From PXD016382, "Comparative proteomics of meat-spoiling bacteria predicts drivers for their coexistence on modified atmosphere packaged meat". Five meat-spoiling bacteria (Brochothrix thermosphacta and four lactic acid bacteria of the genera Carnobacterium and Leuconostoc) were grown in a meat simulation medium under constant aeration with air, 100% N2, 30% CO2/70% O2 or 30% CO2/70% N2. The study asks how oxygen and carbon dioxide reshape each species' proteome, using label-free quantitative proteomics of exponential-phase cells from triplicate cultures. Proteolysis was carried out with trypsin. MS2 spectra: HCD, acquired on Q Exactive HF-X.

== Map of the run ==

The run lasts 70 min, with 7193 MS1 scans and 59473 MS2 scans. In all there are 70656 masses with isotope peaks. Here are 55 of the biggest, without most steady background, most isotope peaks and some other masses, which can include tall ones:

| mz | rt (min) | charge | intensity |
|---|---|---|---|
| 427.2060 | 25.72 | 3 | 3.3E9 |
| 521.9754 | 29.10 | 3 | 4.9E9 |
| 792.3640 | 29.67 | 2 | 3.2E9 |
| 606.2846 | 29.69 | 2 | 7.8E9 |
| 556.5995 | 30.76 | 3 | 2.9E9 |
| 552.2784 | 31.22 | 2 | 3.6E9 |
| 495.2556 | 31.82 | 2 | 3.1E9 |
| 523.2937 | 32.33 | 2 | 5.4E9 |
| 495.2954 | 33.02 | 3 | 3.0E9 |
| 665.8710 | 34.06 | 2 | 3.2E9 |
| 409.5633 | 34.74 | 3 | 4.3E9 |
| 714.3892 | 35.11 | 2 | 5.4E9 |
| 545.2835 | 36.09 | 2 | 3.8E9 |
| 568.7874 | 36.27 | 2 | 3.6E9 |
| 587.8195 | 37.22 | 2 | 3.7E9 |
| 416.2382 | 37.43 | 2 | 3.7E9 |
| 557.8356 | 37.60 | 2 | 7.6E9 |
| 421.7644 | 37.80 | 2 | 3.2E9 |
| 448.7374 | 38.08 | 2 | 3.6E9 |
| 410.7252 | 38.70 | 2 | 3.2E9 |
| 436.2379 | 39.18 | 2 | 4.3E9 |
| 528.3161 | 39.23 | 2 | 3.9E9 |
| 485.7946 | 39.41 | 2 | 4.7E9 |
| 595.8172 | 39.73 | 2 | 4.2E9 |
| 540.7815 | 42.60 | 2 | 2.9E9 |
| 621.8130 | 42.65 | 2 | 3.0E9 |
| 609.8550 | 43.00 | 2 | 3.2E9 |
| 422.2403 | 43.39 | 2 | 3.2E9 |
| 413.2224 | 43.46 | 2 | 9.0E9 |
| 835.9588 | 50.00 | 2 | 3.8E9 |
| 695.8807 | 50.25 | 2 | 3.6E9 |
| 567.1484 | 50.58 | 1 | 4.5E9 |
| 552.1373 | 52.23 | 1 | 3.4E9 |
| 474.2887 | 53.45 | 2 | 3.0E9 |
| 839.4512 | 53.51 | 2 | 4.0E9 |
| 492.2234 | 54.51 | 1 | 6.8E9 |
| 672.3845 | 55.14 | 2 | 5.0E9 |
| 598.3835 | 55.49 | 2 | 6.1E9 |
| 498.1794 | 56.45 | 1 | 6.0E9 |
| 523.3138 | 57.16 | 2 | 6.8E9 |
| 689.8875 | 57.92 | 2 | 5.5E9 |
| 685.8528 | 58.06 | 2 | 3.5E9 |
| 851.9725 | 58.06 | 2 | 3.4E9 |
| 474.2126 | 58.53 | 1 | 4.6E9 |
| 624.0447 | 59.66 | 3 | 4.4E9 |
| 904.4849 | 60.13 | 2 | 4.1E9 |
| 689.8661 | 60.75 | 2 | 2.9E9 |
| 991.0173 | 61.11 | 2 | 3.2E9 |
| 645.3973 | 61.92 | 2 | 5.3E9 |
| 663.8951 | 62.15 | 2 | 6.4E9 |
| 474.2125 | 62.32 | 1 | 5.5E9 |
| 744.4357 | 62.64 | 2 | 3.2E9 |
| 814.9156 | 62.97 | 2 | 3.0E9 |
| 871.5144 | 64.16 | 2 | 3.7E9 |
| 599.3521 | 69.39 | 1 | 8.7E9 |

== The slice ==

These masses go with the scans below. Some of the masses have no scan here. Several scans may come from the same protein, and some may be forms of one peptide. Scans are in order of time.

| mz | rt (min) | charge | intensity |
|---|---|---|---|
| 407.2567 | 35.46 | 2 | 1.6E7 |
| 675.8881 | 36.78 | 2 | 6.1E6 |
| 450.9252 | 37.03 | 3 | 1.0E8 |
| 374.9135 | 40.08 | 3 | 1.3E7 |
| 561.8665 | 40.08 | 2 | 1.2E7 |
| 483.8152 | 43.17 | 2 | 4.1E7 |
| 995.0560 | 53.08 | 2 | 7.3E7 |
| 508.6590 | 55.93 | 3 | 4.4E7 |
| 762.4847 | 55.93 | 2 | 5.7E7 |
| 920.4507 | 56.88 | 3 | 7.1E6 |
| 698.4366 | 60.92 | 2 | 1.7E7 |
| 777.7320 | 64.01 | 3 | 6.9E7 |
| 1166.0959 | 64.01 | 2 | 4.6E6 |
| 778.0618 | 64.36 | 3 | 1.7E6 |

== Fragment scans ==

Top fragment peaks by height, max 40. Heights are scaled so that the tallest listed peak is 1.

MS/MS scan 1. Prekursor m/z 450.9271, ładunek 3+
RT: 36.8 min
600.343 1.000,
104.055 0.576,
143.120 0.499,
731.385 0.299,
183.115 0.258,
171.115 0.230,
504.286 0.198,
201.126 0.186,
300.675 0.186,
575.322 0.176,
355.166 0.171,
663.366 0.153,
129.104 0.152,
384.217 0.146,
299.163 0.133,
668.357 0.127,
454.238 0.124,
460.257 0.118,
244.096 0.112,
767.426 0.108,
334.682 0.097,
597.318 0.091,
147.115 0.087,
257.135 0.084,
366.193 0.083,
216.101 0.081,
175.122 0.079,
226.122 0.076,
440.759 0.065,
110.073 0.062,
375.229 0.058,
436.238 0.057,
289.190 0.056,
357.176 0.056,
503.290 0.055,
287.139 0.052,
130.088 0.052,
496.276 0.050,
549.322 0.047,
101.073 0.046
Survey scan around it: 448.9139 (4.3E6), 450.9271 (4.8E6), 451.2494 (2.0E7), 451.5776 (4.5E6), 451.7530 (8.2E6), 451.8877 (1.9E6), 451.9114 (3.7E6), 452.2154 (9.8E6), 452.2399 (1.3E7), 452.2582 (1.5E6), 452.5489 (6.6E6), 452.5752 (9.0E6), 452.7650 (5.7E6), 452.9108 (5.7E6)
Peak annotations: y_1 = 147.115, y_3 = 289.190, y_5 = 504.286, y_6 = 575.322, b_5 = 436.238, b_6 = 549.322, b_7 = 663.366, y_1-H2O = 129.104, y_1-NH3 = 130.088, y_2-NH3 = 201.126, a_2 = 101.073, imm. H = 110.073
Potential peptides:
1) GAGHIINIASQAAK	secure
Probably mixed in: EVNEIVAHGIDR/3 at m/z 451.24, with y_1 = 175.122, y_4 = 460.257, y_5 = 597.318, y_6 = 668.357, y_7 = 767.426

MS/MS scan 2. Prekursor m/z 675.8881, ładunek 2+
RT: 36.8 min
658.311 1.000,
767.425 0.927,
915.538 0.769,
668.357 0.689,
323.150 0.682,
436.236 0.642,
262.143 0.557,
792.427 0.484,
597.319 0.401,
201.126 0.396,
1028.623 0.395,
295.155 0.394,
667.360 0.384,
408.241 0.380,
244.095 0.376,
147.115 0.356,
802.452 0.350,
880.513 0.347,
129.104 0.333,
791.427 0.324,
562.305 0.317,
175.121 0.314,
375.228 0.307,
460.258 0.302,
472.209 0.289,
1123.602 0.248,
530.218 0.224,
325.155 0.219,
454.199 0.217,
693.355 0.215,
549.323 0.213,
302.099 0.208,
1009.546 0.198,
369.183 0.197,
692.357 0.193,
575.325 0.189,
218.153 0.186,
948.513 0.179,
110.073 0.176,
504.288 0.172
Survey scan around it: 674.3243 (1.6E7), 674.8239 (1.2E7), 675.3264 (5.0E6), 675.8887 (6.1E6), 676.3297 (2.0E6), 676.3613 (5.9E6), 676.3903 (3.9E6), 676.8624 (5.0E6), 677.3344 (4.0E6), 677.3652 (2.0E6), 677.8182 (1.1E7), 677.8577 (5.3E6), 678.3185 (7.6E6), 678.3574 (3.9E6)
Same neutral mass as scan 1, in a different charge state and at about the same time. Shared peaks include that scan's b_5, b_6, y_1, y_5 and y_6.
Peak annotations: y_1 = 147.115, y_2 = 218.153, y_5 = 504.288, y_6 = 575.325, y_8 = 802.452, y_9 = 915.538, y_10 = 1028.623, b_4 = 323.150, b_5 = 436.236, b_6 = 549.323, y_1-H2O = 129.104, y_2-NH3 = 201.126, a_4 = 295.155, a_5 = 408.241, imm. H = 110.073
Potential peptides:
1) GAGHIINIASQAAK	secure
Probably mixed in: EVNEIVAHGIDR/2 at m/z 676.36, with y_1 = 175.121, y_4 = 460.258, b_4 = 472.209, y_5 = 597.319, y_6 = 668.357, y_7 = 767.425, y_8 = 880.513, y_10 = 1123.602

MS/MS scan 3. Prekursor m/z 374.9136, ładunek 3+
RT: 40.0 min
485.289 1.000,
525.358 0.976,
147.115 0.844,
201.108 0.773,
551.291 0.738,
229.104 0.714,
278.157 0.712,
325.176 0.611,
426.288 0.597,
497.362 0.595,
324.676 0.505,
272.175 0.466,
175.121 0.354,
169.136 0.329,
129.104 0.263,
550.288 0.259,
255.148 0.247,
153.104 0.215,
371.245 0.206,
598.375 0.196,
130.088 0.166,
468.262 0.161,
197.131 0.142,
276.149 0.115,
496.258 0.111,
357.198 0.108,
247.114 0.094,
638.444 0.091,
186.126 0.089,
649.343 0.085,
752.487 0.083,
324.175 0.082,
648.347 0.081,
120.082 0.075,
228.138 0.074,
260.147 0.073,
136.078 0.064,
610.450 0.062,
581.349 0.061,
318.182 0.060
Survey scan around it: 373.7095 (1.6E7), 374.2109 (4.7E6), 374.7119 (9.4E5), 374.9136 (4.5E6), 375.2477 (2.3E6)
Peak annotations: y_1 = 175.121, y_2 = 272.175, y_3 = 371.245, y_3^2 = 186.126, y_4 = 485.289, y_5 = 598.375, b_4 = 426.288, b_5 = 525.358, b_6 = 638.444, b_7 = 752.487, y_2-NH3 = 255.148, y_4-NH3 = 468.262, y_5-NH3 = 581.349, a_5 = 497.362, a_6 = 610.450
Potential peptides:
1) RIVGVINVPR	secure

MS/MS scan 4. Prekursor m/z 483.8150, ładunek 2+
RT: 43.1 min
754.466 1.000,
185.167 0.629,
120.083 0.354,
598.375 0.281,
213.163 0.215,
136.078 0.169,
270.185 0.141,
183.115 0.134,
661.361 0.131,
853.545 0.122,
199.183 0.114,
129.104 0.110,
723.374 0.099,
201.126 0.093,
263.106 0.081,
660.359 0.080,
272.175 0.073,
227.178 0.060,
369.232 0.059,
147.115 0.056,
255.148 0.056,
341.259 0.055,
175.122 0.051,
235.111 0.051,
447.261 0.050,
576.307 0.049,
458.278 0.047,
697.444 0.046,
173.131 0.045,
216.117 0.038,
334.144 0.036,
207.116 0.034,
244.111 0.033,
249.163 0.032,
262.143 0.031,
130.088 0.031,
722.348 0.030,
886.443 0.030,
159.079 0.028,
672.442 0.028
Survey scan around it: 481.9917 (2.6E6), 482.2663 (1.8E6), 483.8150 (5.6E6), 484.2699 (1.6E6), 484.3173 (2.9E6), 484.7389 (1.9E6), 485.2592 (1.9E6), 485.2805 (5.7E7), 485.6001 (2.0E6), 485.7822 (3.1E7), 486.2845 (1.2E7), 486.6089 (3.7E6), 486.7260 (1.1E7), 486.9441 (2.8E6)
Compared with scan 3, this peptide measures about 156.10 Da lighter. Recurring here: scan 3's y_1, y_2 and y_5. Moved by the same mass: that scan's b_4 to 270.185 (b_3 here).
Peak annotations: y_1 = 175.122, y_2 = 272.175, y_5 = 598.375, y_6 = 697.444, y_7 = 754.466, y_8 = 853.545, b_2 = 213.163, b_3 = 270.185, y_2-NH3 = 255.148, a_2 = 185.167
Potential peptides:
1) IVGVINVPR	secure
Probably mixed in: EVFDAYFEGKDK/3 at m/z 483.24, with y_1 = 147.115, y_2 = 262.143, y_4 = 447.261, y_5 = 576.307, y_6 = 723.374, y_7 = 886.443

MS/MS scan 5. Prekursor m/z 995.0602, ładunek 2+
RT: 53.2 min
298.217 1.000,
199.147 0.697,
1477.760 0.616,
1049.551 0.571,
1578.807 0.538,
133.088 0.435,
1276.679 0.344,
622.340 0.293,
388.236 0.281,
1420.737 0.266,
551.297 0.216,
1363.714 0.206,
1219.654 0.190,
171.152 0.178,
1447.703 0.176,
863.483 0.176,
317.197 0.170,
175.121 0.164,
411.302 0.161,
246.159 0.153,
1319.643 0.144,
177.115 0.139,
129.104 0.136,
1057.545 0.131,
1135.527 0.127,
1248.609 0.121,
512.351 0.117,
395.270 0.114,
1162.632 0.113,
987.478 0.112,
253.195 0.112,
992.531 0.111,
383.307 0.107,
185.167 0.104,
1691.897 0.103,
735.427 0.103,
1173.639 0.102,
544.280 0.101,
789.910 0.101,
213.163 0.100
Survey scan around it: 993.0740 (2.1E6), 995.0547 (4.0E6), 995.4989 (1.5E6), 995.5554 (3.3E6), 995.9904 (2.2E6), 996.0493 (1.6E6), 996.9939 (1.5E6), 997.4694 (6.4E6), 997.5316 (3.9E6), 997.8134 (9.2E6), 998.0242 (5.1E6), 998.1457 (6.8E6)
Peak annotations: y_1 = 175.121, y_2 = 246.159, y_3 = 317.197, y_4 = 388.236, y_5 = 551.297, y_6 = 622.340, y_7 = 735.427, y_8 = 863.483, y_9 = 992.531, y_10 = 1049.551, y_11 = 1162.632, y_12 = 1219.654, y_13 = 1276.679, y_14 = 1363.714, y_15 = 1420.737, y_16 = 1477.760, y_17 = 1578.807, y_17^2 = 789.910, y_18 = 1691.897, b_2 = 199.147, b_3 = 298.217, b_4 = 411.302, b_5 = 512.351, a_2 = 171.152, a_4 = 383.307, internal VI-CO = 185.167, internal VI = 213.163
Potential peptides:
1) VVVITGGSGGLGEQIAYAAAR	secure
Probably mixed in: SDKNVQALMDELAGTENR/2 at m/z 996.00, with b_5 = 544.280, y_10 = 1135.527, y_11 = 1248.609, y_12 = 1319.643, y_13 = 1447.703

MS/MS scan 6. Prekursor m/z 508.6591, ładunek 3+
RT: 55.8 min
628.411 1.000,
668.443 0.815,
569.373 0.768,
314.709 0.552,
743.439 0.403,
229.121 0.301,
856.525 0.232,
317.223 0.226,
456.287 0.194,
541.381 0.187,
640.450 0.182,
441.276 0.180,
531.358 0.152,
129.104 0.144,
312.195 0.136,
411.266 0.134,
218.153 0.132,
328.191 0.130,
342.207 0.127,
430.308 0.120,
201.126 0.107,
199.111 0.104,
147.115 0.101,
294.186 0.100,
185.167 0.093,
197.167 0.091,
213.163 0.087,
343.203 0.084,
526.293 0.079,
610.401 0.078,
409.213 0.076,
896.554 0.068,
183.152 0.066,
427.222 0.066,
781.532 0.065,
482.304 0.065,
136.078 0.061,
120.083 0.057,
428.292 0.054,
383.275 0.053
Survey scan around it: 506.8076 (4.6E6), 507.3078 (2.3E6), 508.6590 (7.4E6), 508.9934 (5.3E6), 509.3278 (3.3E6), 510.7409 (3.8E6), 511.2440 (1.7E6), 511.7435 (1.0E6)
Peak annotations: y_1 = 147.115, y_2 = 218.153, y_3 = 317.223, y_4 = 430.308, y_5 = 531.358, y_6 = 628.411, y_6^2 = 314.709, y_7 = 743.439, y_8 = 856.525, b_3 = 343.203, b_4 = 456.287, b_5 = 569.373, b_6 = 668.443, b_7 = 781.532, b_8 = 896.554, y_1-H2O = 129.104, y_2-NH3 = 201.126, y_6-H2O = 610.401, a_4 = 428.292, a_5 = 541.381, a_6 = 640.450, internal LV-CO = 185.167, internal PT = 199.111, internal LV = 213.163, internal DL = 229.121, internal PTI-H2O = 294.186, internal PTI = 312.195, internal VDL = 328.191, internal DLL = 342.207, internal PTIV = 411.266, internal LDPT = 427.222, internal VDLL = 441.276, internal PTIVA = 482.304
Potential peptides:
1) KVDLLVLDPTIVAK	secure

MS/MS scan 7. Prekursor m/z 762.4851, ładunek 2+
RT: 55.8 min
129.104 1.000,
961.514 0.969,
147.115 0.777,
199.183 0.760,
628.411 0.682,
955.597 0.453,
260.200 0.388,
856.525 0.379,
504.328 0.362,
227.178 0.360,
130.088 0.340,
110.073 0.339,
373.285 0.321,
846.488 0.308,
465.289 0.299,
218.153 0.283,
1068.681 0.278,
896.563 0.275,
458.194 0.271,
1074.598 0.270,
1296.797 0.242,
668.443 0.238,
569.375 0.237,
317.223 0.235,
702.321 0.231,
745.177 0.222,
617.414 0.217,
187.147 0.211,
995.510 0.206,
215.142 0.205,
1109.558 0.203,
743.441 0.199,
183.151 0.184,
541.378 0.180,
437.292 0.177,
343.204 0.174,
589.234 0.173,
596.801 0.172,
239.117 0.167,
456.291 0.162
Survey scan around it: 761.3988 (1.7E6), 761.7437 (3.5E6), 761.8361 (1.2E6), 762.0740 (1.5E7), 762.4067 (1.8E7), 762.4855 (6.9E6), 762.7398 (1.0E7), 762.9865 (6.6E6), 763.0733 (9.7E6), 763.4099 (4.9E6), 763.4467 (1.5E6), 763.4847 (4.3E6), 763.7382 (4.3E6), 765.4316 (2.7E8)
The same neutral mass as scan 6, at another charge and at about the same time. Recurring here: that scan's b_6, b_8, y_1, y_2, y_3, y_6, y_7 and y_8.
Peak annotations: y_1 = 147.115, y_2 = 218.153, y_3 = 317.223, y_6 = 628.411, y_7 = 743.441, y_8 = 856.525, y_9 = 955.597, y_10 = 1068.681, y_12 = 1296.797, b_3 = 343.204, b_4 = 456.291, b_5 = 569.375, b_6 = 668.443, b_8 = 896.563, y_1-H2O = 129.104, y_1-NH3 = 130.088, a_5 = 541.378
Potential peptides:
1) KVDLLVLDPTIVAK	secure
Probably mixed in: IITHPNFNGNTLDNDIMLIK/3 at m/z 761.74, with b_2 = 227.178, y_2 = 260.200, y_3 = 373.285, b_4 = 465.289, y_4 = 504.328, y_5 = 617.414, y_7 = 846.488, y_8 = 961.514, y_9 = 1074.598

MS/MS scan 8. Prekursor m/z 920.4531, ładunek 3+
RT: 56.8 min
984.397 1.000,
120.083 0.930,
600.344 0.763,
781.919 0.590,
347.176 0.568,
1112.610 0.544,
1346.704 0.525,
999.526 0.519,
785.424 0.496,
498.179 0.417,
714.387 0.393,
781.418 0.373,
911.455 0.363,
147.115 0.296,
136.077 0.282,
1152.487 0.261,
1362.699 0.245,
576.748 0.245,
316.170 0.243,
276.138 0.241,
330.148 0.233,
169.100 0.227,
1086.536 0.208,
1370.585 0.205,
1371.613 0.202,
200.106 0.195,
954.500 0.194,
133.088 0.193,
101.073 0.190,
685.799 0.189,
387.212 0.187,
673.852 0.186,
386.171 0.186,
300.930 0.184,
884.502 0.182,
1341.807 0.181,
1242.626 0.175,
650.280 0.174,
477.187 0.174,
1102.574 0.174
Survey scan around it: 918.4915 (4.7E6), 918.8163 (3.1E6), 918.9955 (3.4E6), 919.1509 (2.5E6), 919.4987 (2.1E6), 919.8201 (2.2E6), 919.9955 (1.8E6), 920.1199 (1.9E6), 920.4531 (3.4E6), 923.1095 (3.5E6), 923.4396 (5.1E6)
Peak annotations: y_1 = 147.115, y_5 = 600.344, y_6 = 714.387, y_7 = 785.424, y_8 = 884.502, y_9 = 999.526, y_10 = 1112.610, b_9 = 984.397, b_11 = 1152.487, b_11^2 = 576.748, b_12^2 = 650.280, b_13 = 1370.585, b_13^2 = 685.799, internal AP = 169.100, internal FQ = 276.138, internal PAF = 316.170, internal AFQ = 347.176, imm. Q = 101.073, imm. F = 120.083
Potential peptides:
1) HNC(cam)EDLSGAPAFAFQLDVANPENIK via the M+2 peak	probable

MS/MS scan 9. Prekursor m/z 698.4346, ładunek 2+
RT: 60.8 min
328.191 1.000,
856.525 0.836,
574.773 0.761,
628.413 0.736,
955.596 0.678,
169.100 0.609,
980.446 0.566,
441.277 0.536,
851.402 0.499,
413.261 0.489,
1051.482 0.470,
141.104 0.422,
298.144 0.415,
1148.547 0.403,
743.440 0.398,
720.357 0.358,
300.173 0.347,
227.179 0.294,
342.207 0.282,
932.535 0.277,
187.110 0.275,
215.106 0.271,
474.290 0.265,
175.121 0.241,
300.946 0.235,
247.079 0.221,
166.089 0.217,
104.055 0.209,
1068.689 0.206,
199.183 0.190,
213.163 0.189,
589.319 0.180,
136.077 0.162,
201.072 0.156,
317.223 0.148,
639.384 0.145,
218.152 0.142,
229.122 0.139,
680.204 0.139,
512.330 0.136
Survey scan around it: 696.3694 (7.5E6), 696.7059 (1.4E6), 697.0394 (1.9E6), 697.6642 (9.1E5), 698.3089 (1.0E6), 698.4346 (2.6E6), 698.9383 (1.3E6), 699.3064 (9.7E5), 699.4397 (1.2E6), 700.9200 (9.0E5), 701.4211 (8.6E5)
Compared with scan 6, this peptide measures about 128.10 Da lighter. Shared peaks include that scan's y_2, y_3, y_6, y_7 and y_8. Moved by the same mass: scan 6's b_3 to 215.106 (b_2 here), b_4 to 328.191 (b_3 here), b_5 to 441.277 (b_4 here).
Peak annotations: y_2 = 218.152, y_3 = 317.223, y_6 = 628.413, y_7 = 743.440, y_8 = 856.525, y_9 = 955.596, y_10 = 1068.689, b_2 = 215.106, b_3 = 328.191, b_4 = 441.277, a_2 = 187.110, internal DLL = 342.207
Potential peptides:
1) VDLLVLDPTIVAK	secure
Probably mixed in: MDPAEMMDWIR/2 at m/z 697.81, with y_1 = 175.121, b_2 = 247.079, y_3 = 474.290, y_4 = 589.319, y_5 = 720.357, y_6 = 851.402, y_7 = 980.446, y_8 = 1051.482

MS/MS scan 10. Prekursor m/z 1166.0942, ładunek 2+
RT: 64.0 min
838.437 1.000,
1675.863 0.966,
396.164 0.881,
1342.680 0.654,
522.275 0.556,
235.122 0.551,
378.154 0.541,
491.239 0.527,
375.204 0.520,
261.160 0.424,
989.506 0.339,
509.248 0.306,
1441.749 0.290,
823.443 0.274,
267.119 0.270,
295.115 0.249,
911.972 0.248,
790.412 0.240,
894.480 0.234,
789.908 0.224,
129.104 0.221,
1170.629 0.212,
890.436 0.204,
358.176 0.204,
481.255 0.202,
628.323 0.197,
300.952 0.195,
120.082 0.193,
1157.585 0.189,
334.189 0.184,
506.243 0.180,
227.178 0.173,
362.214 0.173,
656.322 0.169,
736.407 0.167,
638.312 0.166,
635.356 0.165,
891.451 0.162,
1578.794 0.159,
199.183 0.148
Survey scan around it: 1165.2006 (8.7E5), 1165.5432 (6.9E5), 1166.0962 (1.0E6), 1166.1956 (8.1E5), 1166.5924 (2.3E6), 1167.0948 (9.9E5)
Peak annotations: y_2 = 261.160, y_3 = 375.204, y_4 = 522.275, y_5 = 635.356, y_6 = 736.407, y_7 = 823.443, y_8 = 894.480, y_10 = 1170.629, y_12 = 1342.680, y_13 = 1441.749, y_14^2 = 789.908, y_15 = 1675.863, y_15^2 = 838.437, y_16^2 = 911.972, b_2 = 295.115, b_3 = 396.164, b_4 = 509.248, b_5 = 656.322, b_7 = 890.436, b_8 = 989.506, y_1-H2O = 129.104, y_3-NH3 = 358.176, b_3-H2O = 378.154, b_4-H2O = 491.239, b_5-H2O = 638.312, a_2 = 267.119, a_4 = 481.255, a_5 = 628.323, parent-NH3^2 = 1157.585, internal PH = 235.122, internal PHV = 334.189, internal TLF = 362.214, internal PHVGD = 506.243, imm. F = 120.082, y_14^2+i = 790.412
Potential peptides:
1) MYTLFPHVGDYLASTLFNNK	secure

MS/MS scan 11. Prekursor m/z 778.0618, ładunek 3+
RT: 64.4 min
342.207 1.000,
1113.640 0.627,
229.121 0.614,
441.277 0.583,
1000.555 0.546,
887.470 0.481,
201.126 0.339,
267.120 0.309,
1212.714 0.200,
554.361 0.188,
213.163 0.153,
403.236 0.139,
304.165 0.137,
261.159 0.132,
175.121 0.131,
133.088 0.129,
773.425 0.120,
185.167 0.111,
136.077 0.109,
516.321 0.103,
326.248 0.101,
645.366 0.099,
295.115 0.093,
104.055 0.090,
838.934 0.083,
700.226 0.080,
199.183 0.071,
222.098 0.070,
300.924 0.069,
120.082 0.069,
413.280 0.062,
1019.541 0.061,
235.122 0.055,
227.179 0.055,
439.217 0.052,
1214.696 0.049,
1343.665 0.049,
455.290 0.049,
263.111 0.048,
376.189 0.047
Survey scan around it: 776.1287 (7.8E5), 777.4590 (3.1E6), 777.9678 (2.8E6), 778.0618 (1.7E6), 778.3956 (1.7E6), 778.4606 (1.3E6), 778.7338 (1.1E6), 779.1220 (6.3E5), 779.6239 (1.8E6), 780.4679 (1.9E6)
Peak annotations: y_2 = 261.159, y_3 = 376.189, y_12 = 1343.665, y_15^2 = 838.934, y_18^2 = 1019.541, b_2 = 295.115, a_2 = 267.120, imm. M = 104.055, imm. F = 120.082, imm. Y = 136.077
Potential peptides:
1) MYTLFPHVGDYLASTLFN(deam)NK	uncertain

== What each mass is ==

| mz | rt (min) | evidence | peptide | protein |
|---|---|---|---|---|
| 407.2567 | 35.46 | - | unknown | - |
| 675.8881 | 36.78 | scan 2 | GAGHIINIASQAAK | Short-chain dehydrogenase (A0A2R7ZZL5) |
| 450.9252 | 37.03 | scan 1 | GAGHIINIASQAAK | Short-chain dehydrogenase (A0A2R7ZZL5) |
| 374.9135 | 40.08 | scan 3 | RIVGVINVPR | Short-chain dehydrogenase (A0A2R7ZZL5) |
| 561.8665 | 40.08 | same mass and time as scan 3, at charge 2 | RIVGVINVPR | Short-chain dehydrogenase (A0A2R7ZZL5) |
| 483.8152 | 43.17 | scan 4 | IVGVINVPR | Short-chain dehydrogenase (A0A2R7ZZL5) |
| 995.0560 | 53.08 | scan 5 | VVVITGGSGGLGEQIAYAAAR | Short-chain dehydrogenase (A0A2R7ZZL5) |
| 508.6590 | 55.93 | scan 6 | KVDLLVLDPTIVAK | Short-chain dehydrogenase (A0A2R7ZZL5) |
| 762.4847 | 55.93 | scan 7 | KVDLLVLDPTIVAK | Short-chain dehydrogenase (A0A2R7ZZL5) |
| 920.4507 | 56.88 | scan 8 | HNC(cam)EDLSGAPAFAFQLDVANPENIK via the M+2 peak | Short-chain dehydrogenase (A0A2R7ZZL5) |
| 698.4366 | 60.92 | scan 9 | VDLLVLDPTIVAK | Short-chain dehydrogenase (A0A2R7ZZL5) |
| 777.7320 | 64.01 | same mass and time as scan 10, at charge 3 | MYTLFPHVGDYLASTLFNNK | Short-chain dehydrogenase (A0A2R7ZZL5) |
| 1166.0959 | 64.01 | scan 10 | MYTLFPHVGDYLASTLFNNK | Short-chain dehydrogenase (A0A2R7ZZL5) |
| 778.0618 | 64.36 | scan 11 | MYTLFPHVGDYLASTLFN(deam)NK (only a guess) | Short-chain dehydrogenase (A0A2R7ZZL5), if the peptide is right |

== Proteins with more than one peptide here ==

- Scans 1, 2, 3, 4, 5, 6, 7, 8, 9 and 10: 8 peptides of Short-chain dehydrogenase (CKN69_07555, A0A2R7ZZL5). These scans cover residues 12-32, 52-76, 138-151, 210-233 and 248-267 of its 267 residues. Scan 11 may belong here too.